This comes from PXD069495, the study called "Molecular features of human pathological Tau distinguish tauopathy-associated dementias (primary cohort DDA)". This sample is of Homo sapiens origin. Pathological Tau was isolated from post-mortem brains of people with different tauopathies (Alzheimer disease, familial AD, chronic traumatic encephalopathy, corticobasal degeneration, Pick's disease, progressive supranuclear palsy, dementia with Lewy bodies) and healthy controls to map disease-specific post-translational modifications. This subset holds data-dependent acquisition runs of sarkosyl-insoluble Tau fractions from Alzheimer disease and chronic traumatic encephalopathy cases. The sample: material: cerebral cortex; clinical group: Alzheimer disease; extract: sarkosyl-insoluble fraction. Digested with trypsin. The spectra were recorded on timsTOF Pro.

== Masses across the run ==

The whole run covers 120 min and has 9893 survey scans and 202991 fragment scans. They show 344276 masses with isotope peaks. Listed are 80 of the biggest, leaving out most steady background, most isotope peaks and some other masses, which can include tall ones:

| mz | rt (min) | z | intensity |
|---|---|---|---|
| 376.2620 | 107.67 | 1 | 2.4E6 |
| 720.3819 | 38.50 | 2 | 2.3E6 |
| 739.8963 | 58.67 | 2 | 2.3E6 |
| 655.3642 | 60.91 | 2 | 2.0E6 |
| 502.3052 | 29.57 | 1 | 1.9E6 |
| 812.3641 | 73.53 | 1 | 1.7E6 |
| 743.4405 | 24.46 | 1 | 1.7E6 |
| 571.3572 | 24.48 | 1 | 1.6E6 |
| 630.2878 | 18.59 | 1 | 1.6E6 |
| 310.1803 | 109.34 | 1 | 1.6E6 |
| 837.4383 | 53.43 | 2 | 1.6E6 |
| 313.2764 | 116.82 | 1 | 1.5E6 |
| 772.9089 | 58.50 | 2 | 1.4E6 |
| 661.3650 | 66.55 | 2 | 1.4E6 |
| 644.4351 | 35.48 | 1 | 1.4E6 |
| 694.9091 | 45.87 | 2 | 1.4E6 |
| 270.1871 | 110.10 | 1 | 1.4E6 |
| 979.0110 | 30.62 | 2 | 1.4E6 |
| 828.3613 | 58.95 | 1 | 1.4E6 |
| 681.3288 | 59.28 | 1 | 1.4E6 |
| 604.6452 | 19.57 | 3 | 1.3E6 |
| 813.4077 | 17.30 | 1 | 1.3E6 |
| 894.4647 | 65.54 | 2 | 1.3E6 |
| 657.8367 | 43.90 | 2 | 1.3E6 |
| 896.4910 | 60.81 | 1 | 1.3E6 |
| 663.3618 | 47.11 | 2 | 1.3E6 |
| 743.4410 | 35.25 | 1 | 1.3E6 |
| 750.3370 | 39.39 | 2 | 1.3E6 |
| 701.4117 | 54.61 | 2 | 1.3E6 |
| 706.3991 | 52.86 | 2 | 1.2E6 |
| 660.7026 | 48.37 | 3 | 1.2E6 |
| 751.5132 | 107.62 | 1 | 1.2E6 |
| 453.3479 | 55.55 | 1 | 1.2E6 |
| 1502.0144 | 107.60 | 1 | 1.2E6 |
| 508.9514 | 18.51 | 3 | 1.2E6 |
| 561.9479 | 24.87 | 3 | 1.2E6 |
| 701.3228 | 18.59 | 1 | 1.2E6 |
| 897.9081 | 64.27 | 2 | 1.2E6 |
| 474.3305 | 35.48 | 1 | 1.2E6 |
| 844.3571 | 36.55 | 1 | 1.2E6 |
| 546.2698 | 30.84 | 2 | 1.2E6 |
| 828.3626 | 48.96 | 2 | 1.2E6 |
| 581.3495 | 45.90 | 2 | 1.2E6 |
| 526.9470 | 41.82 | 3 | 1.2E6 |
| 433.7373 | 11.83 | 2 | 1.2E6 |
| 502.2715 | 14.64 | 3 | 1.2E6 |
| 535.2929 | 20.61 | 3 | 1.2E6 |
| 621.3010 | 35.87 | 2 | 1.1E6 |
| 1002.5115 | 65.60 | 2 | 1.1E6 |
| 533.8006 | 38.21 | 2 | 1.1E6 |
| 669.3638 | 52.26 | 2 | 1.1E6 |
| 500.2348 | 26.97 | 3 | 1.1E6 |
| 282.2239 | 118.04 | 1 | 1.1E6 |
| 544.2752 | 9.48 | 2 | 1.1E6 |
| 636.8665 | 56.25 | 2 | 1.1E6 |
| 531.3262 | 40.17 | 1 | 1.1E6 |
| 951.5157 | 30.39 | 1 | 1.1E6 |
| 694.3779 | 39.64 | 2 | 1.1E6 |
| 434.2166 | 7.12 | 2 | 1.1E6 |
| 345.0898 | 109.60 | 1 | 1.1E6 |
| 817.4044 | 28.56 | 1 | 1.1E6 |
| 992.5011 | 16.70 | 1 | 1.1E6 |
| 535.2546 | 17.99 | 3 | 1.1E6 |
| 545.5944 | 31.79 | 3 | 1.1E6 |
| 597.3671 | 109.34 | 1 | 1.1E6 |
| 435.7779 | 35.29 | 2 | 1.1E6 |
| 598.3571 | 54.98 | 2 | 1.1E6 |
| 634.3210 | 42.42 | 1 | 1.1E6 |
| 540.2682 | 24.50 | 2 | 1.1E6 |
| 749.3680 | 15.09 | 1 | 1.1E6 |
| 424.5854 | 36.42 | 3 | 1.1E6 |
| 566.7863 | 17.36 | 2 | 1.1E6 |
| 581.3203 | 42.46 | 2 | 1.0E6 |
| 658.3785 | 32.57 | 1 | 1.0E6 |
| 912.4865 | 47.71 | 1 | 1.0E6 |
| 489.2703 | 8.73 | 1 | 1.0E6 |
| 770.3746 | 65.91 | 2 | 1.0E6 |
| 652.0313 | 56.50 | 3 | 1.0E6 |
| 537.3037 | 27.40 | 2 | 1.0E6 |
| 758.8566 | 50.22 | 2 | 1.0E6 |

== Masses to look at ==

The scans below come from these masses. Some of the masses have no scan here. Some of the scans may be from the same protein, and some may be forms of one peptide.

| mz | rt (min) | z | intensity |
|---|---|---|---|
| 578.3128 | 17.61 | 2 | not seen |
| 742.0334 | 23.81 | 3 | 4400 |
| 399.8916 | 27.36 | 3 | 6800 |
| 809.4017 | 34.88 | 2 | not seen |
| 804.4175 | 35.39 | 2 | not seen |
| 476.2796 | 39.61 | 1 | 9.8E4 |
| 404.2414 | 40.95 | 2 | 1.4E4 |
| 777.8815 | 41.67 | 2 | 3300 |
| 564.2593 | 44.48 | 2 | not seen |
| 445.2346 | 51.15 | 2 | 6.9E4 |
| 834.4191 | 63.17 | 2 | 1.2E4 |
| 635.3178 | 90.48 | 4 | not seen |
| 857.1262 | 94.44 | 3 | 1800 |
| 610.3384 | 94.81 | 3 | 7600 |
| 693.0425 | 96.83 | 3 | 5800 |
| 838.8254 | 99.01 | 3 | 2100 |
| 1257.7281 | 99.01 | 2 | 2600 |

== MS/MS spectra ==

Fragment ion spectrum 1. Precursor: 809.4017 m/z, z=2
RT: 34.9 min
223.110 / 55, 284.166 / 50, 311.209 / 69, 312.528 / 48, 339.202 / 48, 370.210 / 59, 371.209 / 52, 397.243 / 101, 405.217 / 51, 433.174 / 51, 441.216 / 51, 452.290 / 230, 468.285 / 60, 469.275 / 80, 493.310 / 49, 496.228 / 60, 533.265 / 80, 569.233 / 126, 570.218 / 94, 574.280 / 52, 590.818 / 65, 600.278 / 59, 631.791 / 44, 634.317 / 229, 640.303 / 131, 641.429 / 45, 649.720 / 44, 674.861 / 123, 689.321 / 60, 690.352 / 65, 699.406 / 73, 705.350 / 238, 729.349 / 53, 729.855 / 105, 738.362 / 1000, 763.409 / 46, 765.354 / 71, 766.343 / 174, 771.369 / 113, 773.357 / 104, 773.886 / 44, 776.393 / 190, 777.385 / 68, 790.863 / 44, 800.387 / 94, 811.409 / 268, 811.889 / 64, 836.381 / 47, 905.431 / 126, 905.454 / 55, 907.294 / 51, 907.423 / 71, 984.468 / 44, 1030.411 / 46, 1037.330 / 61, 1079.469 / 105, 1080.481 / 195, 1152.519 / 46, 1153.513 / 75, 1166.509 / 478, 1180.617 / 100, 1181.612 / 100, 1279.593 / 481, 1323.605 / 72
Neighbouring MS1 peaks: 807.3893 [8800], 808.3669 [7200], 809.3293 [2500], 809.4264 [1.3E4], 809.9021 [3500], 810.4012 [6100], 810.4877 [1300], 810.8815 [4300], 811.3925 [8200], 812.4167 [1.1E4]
Fragment annotation:
m/z 311.21: a4
m/z 339.20: b4
m/z 397.24: int. PVLS
m/z 405.22: y3
m/z 452.29: b5
m/z 533.27: y4
m/z 631.79: y11-NH3++
m/z 634.32: y5
m/z 640.30: y11++
m/z 705.35: y6
m/z 729.35: y13-H2O++
m/z 729.86: y13-NH3++
m/z 738.36: y13++
m/z 765.35: y14-NH3++
m/z 773.89: y14++
m/z 776.39: y7
m/z 800.39: p-H2O++
m/z 905.43: y8
m/z 984.47: b10
m/z 1079.47: y9
m/z 1166.51: y10
m/z 1279.59: y11
Peptide candidates:
1. AAPVLSC(pam)EAATQTER | 99%
From: Endosomal transmembrane epsin interactor 1 (ENTREP1, Q15884)

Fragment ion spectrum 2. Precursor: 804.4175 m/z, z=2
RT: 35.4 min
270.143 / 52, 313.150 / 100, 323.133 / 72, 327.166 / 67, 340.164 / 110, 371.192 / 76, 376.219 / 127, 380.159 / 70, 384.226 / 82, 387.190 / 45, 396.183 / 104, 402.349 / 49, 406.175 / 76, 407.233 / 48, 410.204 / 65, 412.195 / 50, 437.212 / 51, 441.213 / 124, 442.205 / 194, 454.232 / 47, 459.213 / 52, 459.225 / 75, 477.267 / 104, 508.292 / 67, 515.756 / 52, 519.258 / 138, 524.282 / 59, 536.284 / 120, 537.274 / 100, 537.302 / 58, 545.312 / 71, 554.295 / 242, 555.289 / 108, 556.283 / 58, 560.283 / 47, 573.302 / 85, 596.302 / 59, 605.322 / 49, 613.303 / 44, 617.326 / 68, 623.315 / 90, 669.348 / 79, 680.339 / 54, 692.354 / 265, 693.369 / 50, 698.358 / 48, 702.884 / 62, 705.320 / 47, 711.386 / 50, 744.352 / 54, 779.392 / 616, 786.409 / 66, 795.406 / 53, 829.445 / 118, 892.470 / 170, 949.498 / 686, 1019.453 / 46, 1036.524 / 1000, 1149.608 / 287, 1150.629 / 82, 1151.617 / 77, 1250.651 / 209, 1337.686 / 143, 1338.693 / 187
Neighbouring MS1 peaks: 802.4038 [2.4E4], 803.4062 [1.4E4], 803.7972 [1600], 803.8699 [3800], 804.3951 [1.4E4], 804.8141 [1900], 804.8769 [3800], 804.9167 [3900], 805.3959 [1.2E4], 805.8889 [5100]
Fragment annotation:
m/z 340.16: b4-H2O
m/z 376.22: y4
m/z 441.21: b5-H2O
m/z 459.23: b5
m/z 477.27: y5
m/z 554.30: b6-H2O
m/z 605.32: y6
m/z 617.33: y13-NH3++
m/z 669.35: y14++
m/z 692.35: y7
m/z 698.36: b8-H2O
m/z 779.39: y8
m/z 795.41: p-H2O++
m/z 829.45: b9
m/z 892.47: y9
m/z 949.50: y10
m/z 1036.52: y11
m/z 1149.61: y12
m/z 1250.65: y13
m/z 1337.69: y14
m/z 1338.69: y14 isotope
Peptide candidates:
1. GNVSTISGLSSQTTGAK | 99%
From: Neurobeachin (NBEA, Q8NFP9)

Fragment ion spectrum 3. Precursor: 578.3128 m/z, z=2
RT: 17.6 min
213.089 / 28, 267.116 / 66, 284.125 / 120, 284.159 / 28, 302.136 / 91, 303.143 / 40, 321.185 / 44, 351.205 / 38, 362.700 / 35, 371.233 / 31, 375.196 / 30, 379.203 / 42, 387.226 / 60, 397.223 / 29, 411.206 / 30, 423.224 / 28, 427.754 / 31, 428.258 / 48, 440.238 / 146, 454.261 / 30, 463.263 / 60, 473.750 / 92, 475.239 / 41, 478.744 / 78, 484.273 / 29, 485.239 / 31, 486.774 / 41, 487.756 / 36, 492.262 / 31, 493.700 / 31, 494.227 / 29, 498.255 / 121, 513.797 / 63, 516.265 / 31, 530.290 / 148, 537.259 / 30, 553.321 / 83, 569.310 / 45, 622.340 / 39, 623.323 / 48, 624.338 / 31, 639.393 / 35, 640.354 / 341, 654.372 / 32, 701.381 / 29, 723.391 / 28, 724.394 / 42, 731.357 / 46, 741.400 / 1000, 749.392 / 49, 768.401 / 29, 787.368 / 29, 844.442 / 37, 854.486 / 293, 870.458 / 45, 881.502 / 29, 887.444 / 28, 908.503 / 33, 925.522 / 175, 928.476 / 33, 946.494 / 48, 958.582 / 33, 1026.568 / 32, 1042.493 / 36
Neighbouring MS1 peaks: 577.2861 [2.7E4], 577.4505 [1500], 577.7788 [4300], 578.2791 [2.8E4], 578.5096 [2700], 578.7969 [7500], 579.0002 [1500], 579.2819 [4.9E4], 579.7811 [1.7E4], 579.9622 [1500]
Fragment annotation:
m/z 213.09: b2-H2O
m/z 284.13: b3-H2O
m/z 302.14: b3
m/z 387.23: int. TALT
m/z 440.24: y3
m/z 454.26: y8-H2O++
m/z 463.26: y8++
m/z 498.26: b5-H2O
m/z 516.27: b5
m/z 553.32: y4
m/z 569.31: p-H2O++
m/z 622.34: y5-H2O
m/z 623.32: y5-NH3
m/z 640.35: y5
m/z 723.39: y6-H2O
m/z 741.40: y6
m/z 854.49: y7
m/z 908.50: y8-NH3
m/z 925.52: y8
m/z 1026.57: y9
Peptide candidates:
1. ETALTSLHQR | 99%
From: Neuronal pentraxin-1 (NPTX1, Q15818)

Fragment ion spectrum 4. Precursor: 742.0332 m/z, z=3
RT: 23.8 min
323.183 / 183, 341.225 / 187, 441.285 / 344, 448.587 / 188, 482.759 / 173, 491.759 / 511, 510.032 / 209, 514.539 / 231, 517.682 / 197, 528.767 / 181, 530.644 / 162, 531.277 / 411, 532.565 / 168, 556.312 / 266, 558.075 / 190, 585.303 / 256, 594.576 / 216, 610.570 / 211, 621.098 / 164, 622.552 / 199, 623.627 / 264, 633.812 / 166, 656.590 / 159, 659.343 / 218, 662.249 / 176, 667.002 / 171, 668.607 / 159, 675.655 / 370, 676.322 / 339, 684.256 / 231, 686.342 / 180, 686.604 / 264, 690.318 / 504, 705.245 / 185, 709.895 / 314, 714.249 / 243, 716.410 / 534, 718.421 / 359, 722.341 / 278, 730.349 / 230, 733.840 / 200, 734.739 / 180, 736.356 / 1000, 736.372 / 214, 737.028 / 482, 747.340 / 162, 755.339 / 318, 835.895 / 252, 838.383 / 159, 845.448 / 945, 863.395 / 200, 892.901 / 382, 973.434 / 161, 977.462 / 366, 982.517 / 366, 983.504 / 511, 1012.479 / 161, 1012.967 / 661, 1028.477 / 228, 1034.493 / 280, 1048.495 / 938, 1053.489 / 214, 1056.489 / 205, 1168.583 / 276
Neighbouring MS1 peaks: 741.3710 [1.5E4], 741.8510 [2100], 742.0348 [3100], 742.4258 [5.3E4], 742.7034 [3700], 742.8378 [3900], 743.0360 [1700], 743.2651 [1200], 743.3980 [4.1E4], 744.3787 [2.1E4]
Fragment annotation:
m/z 441.29: b5
m/z 482.76: y8-H2O++
m/z 491.76: y8++
m/z 556.31: b6
m/z 675.66: y17+++
m/z 690.32: b12++
m/z 716.41: y6
m/z 736.36: p-NH3+++
m/z 838.38: b15-H2O++
m/z 845.45: y7
m/z 977.46: y16++
m/z 982.52: y8
m/z 1012.97: y17++
m/z 1048.50: y18++
m/z 1056.49: b10
m/z 1168.58: y9
Peptide candidates:
1. KAAGIDEQENWHEGKENIR | 99%
From: Cytosol aminopeptidase (LAP3, P28838)

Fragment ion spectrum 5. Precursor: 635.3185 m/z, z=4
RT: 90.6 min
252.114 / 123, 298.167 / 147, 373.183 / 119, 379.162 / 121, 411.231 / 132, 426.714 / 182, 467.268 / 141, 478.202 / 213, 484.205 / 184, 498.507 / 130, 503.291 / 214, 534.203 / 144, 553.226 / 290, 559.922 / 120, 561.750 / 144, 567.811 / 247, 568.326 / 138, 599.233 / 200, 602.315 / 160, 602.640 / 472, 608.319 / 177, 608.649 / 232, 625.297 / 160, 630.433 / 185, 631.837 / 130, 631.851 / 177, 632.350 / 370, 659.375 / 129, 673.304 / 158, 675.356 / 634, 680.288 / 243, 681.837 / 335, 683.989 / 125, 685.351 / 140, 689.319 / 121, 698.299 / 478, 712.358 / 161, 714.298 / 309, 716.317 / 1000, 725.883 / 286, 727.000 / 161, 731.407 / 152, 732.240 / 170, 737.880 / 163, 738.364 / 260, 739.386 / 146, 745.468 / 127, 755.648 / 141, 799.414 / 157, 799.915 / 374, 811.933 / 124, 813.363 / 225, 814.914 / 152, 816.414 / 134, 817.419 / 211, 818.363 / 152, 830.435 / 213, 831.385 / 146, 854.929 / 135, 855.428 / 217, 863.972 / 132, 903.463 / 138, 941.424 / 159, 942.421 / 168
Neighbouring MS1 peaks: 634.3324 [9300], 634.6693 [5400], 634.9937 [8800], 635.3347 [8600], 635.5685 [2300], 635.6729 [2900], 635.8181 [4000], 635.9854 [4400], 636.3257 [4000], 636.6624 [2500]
Fragment annotation:
m/z 484.21: b4-H2O
m/z 503.29: y9++
m/z 567.81: y10++
m/z 599.23: b5-H2O
m/z 608.32: y17+++
m/z 608.65: y17+++ isotope
m/z 631.84: y12++
m/z 675.36: y13++
m/z 698.30: b6-H2O
m/z 716.32: b6
m/z 725.88: y14++
m/z 799.41: y15++
m/z 813.36: b7
m/z 854.93: y16-NH3++
m/z 855.43: y16-NH3++ isotope
m/z 903.46: y17-NH3++
m/z 941.42: b8
m/z 942.42: b8 isotope
Peptide candidates:
1. EKEDDVPQFTSAGENFDKLLAGK | 90%
From: Cytosol aminopeptidase (LAP3, P28838)

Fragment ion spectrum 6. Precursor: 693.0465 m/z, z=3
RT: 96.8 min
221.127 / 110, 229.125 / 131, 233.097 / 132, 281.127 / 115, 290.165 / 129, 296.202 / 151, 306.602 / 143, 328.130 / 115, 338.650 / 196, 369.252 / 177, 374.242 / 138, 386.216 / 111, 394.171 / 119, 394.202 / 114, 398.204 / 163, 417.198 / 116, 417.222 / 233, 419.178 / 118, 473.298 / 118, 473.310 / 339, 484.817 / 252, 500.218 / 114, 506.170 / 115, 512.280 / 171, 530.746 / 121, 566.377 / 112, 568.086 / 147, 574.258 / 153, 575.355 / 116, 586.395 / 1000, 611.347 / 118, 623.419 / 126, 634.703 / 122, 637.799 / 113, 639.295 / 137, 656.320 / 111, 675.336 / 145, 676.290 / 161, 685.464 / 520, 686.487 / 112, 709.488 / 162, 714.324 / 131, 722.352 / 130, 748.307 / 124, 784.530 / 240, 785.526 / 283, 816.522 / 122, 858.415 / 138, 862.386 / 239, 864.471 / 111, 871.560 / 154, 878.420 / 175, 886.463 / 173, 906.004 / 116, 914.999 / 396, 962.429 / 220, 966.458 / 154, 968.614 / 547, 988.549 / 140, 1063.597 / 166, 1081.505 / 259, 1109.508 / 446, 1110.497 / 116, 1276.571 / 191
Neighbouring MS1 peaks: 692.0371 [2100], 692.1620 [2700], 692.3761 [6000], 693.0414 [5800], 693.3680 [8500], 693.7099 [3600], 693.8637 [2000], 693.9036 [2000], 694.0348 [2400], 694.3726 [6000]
Fragment annotation:
m/z 221.13: a2
m/z 369.25: int. VLVG
m/z 374.24: y4
m/z 394.17: b3-H2O
m/z 473.31: y5
m/z 484.82: y10++
m/z 586.40: y6
m/z 685.46: y7
m/z 784.53: y8
m/z 871.56: y9
m/z 906.00: y17-H2O++
m/z 915.00: y17++
m/z 962.43: b8
m/z 968.61: y10
m/z 988.55: y18++
m/z 1109.51: b9
m/z 1276.57: b11-NH3
Peptide candidates:
1. TFYGLHQDFPSVVLVGLGK | 99%
From: Cytosol aminopeptidase (LAP3, P28838)

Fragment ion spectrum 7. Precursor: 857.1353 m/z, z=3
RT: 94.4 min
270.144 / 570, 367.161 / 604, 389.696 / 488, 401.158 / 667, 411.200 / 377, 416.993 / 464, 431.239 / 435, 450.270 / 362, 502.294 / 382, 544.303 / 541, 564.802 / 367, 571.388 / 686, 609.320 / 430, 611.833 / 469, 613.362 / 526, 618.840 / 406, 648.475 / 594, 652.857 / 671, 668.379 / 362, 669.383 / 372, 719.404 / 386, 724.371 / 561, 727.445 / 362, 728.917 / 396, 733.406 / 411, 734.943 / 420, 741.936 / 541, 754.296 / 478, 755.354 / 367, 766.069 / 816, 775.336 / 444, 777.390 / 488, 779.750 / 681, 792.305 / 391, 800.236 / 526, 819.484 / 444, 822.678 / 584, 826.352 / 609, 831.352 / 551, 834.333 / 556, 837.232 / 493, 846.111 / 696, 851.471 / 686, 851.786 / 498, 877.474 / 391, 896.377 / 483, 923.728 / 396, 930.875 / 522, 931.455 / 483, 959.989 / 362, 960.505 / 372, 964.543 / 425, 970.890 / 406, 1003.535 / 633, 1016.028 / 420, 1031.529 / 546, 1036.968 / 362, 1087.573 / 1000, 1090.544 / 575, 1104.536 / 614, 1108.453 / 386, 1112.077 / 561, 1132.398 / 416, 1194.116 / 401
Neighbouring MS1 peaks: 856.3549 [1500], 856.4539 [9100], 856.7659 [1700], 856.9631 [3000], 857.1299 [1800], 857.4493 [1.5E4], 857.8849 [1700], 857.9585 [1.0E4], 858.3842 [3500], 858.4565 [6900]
Fragment annotation:
m/z 544.30: y9++
m/z 609.32: y10-NH3++
m/z 668.38: b12++
m/z 733.41: b13-NH3++
m/z 851.47: p-NH3+++
m/z 1087.57: y9
m/z 1112.08: b19++
Peptide candidates:
1. LSQERPGVLLNQFPC(pam)ENLLTVK | 60%
2. another sequence or form | 40%
From: Tubulin--tyrosine ligase-like protein 12 (TTLL12, Q14166), if the peptide is right

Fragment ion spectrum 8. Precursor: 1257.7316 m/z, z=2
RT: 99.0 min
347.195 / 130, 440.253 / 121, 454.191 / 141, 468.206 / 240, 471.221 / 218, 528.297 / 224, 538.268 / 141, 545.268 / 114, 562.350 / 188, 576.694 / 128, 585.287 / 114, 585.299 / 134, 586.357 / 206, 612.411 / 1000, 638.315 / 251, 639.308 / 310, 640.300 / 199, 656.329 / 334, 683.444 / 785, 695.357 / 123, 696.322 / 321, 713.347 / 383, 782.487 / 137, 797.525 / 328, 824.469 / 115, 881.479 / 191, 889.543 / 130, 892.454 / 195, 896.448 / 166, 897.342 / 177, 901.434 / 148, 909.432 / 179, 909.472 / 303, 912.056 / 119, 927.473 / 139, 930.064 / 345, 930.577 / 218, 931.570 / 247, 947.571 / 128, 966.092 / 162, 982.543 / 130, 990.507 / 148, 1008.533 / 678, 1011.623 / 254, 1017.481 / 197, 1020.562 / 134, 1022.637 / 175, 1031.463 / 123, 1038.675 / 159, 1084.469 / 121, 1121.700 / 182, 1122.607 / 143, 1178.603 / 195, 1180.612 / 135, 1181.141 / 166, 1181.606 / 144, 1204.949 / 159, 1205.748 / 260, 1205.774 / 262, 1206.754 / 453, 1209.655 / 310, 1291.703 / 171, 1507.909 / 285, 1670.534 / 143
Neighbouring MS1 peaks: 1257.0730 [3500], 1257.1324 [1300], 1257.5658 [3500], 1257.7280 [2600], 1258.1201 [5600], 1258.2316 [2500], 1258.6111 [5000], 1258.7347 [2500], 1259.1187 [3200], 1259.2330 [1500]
Fragment annotation:
m/z 454.19: b4-H2O
m/z 585.29: b5
m/z 612.41: y6
m/z 638.32: b6-H2O
m/z 639.31: b6-NH3
m/z 656.33: b6
m/z 683.44: y7
m/z 696.32: b7-NH3
m/z 713.35: b7
m/z 881.48: a9
m/z 892.45: b9-NH3
m/z 909.47: b9
m/z 930.06: y19++
m/z 990.51: b10-H2O
m/z 1008.53: b10
m/z 1205.77: y12
m/z 1291.70: b13-H2O
Peptide candidates:
1. EIDNLAGPVVLSTPAQLIAPVVVAK | 90%
From: Neurobeachin (NBEA, Q8NFP9)

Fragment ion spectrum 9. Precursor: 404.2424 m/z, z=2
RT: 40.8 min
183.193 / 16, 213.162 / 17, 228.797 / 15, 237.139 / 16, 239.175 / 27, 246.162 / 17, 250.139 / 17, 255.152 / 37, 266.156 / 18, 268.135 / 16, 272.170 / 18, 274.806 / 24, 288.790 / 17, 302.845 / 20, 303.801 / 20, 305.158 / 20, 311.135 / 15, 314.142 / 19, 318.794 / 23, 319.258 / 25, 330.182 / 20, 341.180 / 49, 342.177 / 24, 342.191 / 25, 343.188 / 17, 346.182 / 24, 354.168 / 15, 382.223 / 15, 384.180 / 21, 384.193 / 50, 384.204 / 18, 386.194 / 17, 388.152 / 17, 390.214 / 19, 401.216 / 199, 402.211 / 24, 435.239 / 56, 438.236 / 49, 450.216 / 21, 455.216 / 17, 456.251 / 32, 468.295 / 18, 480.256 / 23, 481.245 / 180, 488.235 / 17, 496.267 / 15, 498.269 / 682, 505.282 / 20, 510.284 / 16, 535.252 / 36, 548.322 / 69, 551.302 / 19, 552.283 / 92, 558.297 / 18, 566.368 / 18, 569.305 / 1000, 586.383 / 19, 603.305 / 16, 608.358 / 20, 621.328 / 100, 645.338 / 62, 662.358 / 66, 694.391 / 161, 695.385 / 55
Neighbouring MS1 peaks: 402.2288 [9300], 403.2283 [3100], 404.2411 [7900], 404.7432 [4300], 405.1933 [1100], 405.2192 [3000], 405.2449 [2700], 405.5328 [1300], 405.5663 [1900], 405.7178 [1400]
Fragment annotation: no assignments
Peptide candidates: none found

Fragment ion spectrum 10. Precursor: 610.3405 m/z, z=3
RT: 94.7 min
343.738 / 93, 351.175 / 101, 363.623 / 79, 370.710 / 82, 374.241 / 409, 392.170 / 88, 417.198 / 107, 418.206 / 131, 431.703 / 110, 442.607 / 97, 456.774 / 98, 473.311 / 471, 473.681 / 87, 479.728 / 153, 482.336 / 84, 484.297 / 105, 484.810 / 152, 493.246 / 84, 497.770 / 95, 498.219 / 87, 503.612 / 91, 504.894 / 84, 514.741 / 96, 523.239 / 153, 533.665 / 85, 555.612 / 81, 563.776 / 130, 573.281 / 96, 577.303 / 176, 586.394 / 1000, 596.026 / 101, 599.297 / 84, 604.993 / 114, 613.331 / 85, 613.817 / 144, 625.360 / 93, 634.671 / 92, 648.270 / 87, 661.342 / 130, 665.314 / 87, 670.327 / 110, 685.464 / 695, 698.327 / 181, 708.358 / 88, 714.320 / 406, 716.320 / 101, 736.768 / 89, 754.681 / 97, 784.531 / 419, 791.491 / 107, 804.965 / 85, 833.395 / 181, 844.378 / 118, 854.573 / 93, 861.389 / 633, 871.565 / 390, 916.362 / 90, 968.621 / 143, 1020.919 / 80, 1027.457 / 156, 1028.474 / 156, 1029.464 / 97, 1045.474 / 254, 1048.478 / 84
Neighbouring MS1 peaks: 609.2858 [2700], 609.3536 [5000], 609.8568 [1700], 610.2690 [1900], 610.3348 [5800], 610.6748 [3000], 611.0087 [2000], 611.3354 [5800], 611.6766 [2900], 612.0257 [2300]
Compared with scan 6, this peptide measures about 248.12 Da lighter. The peaks in common include scan 6's y4, y5, y6, y7, y8, y9, y10 and y10++. Moved by the same mass: that scan's b8 to 714.32 (b6 here), b9 to 861.39 (b7 here).
Fragment annotation:
m/z 374.24: y4
m/z 473.31: y5
m/z 479.73: b8++
m/z 484.81: y10++
m/z 523.24: b9++
m/z 563.78: b10-H2O++
m/z 586.39: y6
m/z 599.30: b5
m/z 670.33: b12-NH3++
m/z 685.46: y7
m/z 714.32: b6
m/z 784.53: y8
m/z 804.97: y15++
m/z 833.40: a7
m/z 844.38: b7-NH3
m/z 861.39: b7
m/z 871.57: y9
m/z 968.62: y10
m/z 1027.46: b9-H2O
m/z 1045.47: b9
Peptide candidates:
1. YGLHQDFPSVVLVGLGK | 99%
From: Cytosol aminopeptidase (LAP3, P28838)

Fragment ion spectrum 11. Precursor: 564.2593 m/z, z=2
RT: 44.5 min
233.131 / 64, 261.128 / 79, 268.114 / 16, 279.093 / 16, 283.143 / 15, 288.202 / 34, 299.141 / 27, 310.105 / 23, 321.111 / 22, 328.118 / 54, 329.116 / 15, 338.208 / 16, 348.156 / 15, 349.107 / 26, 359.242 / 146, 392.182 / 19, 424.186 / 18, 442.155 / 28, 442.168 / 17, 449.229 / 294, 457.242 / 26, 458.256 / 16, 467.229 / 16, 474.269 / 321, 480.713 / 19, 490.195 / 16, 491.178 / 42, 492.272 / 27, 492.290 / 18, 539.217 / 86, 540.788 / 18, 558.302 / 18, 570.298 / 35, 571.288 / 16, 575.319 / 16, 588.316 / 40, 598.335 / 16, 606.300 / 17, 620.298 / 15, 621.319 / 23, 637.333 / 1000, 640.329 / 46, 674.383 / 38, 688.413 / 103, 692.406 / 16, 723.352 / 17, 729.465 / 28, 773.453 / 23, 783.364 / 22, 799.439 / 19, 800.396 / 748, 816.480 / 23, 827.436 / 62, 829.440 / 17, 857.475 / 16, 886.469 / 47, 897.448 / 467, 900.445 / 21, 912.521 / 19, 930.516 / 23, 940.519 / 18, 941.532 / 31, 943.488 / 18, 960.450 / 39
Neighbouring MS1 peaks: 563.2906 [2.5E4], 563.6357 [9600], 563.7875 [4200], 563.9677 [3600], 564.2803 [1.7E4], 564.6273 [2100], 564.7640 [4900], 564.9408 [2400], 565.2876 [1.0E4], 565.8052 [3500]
Fragment annotation:
m/z 310.11: b3-H2O
m/z 328.12: b3
m/z 359.24: y3
m/z 392.18: int. YDI
m/z 424.19: int. PYY
m/z 449.23: y7++
m/z 457.24: y4-NH3
m/z 474.27: y4
m/z 491.18: b4
m/z 539.22: int. DPYY
m/z 637.33: y5
m/z 783.36: y6-NH3
m/z 800.40: y6
m/z 897.45: y7
Peptide candidates:
1. DDPYYDIAR | 99%
From: Rho GTPase-activating protein 1 (ARHGAP1, Q07960)

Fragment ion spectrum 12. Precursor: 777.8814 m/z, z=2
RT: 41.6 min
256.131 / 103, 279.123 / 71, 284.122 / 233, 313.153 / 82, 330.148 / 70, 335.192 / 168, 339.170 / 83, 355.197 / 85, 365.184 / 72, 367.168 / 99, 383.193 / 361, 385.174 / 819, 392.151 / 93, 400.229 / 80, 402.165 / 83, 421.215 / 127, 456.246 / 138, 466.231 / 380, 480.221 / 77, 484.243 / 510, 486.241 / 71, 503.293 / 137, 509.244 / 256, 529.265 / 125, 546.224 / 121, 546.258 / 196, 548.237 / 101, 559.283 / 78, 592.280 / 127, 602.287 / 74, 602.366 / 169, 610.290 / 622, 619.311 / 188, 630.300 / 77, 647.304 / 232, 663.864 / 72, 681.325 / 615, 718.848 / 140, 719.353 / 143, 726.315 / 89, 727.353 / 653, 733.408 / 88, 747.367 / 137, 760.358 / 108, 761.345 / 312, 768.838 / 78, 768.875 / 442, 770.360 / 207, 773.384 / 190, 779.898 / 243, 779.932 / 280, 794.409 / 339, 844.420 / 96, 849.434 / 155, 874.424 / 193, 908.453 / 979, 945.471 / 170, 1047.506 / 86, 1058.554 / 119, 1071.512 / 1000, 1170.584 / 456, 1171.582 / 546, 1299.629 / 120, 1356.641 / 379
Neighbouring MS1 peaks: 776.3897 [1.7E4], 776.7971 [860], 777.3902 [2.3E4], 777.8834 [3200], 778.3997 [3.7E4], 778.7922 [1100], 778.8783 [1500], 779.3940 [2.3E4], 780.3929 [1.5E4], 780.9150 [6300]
Fragment annotation:
m/z 256.13: b3
m/z 284.12: int. PGE
m/z 335.19: y3
m/z 367.17: b4-H2O
m/z 383.19: int. PGEV
m/z 385.17: b4
m/z 456.25: a5
m/z 466.23: b5-H2O
m/z 484.24: b5
m/z 509.24: y4
m/z 546.26: int. PGEVY
m/z 592.28: y5-H2O
m/z 610.29: y5
m/z 619.31: a6
m/z 647.30: b6
m/z 681.33: y6
m/z 718.85: y13-NH3++
m/z 719.35: y13-NH3++ isotope
m/z 727.35: y13++
m/z 761.35: b7
m/z 768.88: p-H2O++
m/z 794.41: y7
m/z 874.42: b8
m/z 908.45: y8
m/z 945.47: b9
m/z 1071.51: y9
m/z 1170.58: y10
m/z 1171.58: y10 isotope
m/z 1299.63: y11
m/z 1356.64: y12
Peptide candidates:
1. TPGEVYNLATC(pam)STK | 99%
From: Neuronal pentraxin-1 (NPTX1, Q15818)

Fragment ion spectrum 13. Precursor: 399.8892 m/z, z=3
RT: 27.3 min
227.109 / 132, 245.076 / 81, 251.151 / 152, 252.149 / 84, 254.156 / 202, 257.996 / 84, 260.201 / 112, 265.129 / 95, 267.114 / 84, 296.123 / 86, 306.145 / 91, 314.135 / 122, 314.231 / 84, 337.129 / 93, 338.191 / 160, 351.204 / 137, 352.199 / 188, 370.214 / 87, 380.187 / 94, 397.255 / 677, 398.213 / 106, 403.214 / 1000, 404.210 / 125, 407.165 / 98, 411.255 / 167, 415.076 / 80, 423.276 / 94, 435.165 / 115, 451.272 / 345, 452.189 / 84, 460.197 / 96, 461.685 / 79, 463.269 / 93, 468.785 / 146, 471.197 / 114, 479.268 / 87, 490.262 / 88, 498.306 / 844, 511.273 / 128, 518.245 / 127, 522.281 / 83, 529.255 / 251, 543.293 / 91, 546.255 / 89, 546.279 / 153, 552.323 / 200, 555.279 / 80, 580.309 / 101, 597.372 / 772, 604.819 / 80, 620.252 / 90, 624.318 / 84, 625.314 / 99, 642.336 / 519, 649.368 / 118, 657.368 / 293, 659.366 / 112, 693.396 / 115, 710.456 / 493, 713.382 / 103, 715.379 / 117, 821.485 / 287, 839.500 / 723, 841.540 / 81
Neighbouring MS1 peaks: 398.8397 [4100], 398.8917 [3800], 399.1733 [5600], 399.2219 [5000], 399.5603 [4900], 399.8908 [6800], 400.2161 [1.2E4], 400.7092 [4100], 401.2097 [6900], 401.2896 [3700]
Fragment annotation:
m/z 260.20: y2
m/z 296.12: int. SPE-H2O
m/z 314.14: int. SPE
m/z 352.20: int. THL
m/z 397.26: y3
m/z 411.26: y7-H2O++
m/z 468.79: y8++
m/z 498.31: y4
m/z 597.37: y5
m/z 710.46: y6
m/z 821.49: y7-H2O
m/z 839.50: y7
Peptide candidates:
1. SSSPELVTHLK | 99%
From: Rho GTPase-activating protein 1 (ARHGAP1, Q07960)

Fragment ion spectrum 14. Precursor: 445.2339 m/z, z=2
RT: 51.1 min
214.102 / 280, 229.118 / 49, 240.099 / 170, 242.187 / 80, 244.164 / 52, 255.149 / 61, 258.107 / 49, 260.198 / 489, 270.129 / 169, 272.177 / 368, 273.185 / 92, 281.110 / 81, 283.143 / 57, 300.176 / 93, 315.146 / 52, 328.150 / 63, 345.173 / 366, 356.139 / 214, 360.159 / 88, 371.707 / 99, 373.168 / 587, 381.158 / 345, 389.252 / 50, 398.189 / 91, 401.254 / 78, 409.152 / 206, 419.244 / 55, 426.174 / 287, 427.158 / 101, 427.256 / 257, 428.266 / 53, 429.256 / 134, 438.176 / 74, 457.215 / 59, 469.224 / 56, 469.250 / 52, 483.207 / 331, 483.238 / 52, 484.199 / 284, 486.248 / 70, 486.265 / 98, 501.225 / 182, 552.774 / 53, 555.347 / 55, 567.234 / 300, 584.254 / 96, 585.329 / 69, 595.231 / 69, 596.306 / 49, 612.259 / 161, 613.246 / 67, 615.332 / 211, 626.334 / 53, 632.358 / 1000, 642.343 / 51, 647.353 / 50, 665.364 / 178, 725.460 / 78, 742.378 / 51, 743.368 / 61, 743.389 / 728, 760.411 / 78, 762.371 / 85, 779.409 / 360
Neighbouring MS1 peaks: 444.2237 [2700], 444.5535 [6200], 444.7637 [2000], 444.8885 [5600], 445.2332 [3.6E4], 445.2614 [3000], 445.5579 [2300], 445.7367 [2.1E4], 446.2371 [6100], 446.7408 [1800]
Fragment annotation: no assignments
Peptide candidates: no peptide assigned

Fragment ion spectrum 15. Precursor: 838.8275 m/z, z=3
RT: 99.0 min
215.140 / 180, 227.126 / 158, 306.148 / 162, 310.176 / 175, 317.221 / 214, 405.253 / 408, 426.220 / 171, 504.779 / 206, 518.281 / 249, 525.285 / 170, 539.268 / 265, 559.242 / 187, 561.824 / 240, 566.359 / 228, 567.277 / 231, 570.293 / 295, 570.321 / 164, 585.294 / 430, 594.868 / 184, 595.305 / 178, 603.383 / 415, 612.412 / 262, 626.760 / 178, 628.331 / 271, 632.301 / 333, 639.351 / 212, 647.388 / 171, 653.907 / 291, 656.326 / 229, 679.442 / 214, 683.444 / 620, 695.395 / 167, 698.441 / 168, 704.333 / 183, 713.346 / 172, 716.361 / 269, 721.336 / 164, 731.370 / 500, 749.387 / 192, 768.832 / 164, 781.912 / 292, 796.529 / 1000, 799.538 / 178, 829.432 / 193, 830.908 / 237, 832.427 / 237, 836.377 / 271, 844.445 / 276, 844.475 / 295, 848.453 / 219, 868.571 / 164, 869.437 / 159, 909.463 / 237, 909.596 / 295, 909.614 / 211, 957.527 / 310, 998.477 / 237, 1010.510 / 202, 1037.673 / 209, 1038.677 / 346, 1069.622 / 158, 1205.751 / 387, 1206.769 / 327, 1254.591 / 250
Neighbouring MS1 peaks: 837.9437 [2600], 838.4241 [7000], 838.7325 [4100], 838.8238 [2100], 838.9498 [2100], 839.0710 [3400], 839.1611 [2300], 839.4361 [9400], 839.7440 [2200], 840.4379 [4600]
The same neutral mass as scan 8, at another charge and at about the same time. The peaks in common include scan 8's b5, b6, b7, b9, y6, y7 and y12.
Fragment annotation:
m/z 215.14: a2
m/z 317.22: y3
m/z 567.28: b5-H2O
m/z 585.29: b5
m/z 594.87: y12-NH3++
m/z 603.38: y12++
m/z 612.41: y6
m/z 628.33: a6
m/z 653.91: y13++
m/z 656.33: b6
m/z 683.44: y7
m/z 713.35: b7
m/z 796.53: y8
m/z 909.46: b9
m/z 909.61: y9
m/z 1037.67: y10
m/z 1205.75: y12
Peptide candidates:
1. EIDNLAGPVVLSTPAQLIAPVVVAK | 99%
From: Neurobeachin (NBEA, Q8NFP9)

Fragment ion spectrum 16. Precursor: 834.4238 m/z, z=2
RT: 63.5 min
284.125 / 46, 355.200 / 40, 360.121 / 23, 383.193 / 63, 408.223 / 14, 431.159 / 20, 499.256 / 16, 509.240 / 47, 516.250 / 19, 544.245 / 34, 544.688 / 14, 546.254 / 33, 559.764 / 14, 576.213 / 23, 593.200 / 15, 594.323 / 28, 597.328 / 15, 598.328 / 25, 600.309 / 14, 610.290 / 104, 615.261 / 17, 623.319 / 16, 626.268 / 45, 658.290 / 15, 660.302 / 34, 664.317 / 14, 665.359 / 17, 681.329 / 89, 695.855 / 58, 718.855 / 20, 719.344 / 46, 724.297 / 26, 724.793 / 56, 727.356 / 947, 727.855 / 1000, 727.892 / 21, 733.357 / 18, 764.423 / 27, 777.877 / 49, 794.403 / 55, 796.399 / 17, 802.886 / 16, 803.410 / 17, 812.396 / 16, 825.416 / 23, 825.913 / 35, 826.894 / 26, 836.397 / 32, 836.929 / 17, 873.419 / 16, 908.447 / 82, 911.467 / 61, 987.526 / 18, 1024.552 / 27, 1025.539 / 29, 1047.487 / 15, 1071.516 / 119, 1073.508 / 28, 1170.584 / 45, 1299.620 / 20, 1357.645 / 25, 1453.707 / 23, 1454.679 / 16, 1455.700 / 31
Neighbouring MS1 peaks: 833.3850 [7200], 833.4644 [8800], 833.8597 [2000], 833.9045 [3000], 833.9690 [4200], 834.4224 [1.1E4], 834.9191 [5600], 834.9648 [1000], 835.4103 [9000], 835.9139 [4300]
Compared with scan 12, the neutral mass is about 113.08 Da heavier. The peaks in common include scan 12's y5, y6, y7, y8, y9, y10, y11 and y13++. Moved by the same mass: scan 12's b5 to 597.33 (b6 here), b8 to 987.53 (b9 here).
Fragment annotation:
m/z 284.13: int. PGE
m/z 383.19: int. PGEV
m/z 509.24: y4
m/z 546.25: int. PGEVY
m/z 597.33: b6
m/z 610.29: y5
m/z 660.30: int. PGEVYN
m/z 681.33: y6
m/z 727.36: y13++
m/z 727.86: y13++ isotope
m/z 777.88: y14++
m/z 794.40: y7
m/z 825.42: p-H2O++
m/z 825.91: p-NH3++
m/z 908.45: y8
m/z 987.53: b9
m/z 1071.52: y9
m/z 1170.58: y10
m/z 1299.62: y11
m/z 1453.71: y13
Peptide candidates:
1. LTPGEVYNLATC(pam)STK | 99%
From: Neuronal pentraxin-1 (NPTX1, Q15818)

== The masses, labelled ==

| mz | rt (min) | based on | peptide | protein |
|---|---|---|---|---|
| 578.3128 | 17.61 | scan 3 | ETALTSLHQR | NPTX1 |
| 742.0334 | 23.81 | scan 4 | KAAGIDEQENWHEGKENIR | LAP3 |
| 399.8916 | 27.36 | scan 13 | SSSPELVTHLK | ARHGAP1 |
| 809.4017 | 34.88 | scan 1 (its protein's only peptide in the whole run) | AAPVLSC(pam)EAATQTER | ENTREP1 (rests on one peptide) |
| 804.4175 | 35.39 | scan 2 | GNVSTISGLSSQTTGAK | NBEA |
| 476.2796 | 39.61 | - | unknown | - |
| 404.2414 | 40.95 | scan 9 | unknown | - |
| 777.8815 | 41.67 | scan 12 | TPGEVYNLATC(pam)STK | NPTX1 |
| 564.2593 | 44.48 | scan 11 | DDPYYDIAR | ARHGAP1 |
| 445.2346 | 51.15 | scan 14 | unknown | - |
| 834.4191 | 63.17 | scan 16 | LTPGEVYNLATC(pam)STK | NPTX1 |
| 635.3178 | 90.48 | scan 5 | EKEDDVPQFTSAGENFDKLLAGK | LAP3 |
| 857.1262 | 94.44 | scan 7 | LSQERPGVLLNQFPC(pam)ENLLTVK (uncertain) | TTLL12, if the peptide is right |
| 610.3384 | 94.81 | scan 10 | YGLHQDFPSVVLVGLGK | LAP3 |
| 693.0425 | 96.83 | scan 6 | TFYGLHQDFPSVVLVGLGK | LAP3 |
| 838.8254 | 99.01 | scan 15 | EIDNLAGPVVLSTPAQLIAPVVVAK | NBEA |
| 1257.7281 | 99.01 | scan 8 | EIDNLAGPVVLSTPAQLIAPVVVAK | NBEA |

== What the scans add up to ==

- Scans 2, 8 and 15: 2 peptides of Neurobeachin (NBEA, Q8NFP9). These scans cover residues 979-995 and 2144-2168 of its 2946 residues.
- Scans 3, 12 and 16: 3 peptides of Neuronal pentraxin-1 (NPTX1, Q15818). These scans cover residues 202-211 and 386-400 of its 432 residues.
- Scans 4, 5, 6 and 10: 4 peptides of Cytosol aminopeptidase (LAP3, P28838). These scans cover residues 44-66 and 85-122 of its 519 residues.
- Scans 11 and 13: 2 peptides of Rho GTPase-activating protein 1 (ARHGAP1, Q07960). These scans cover residues 49-59 and 61-69 of its 439 residues.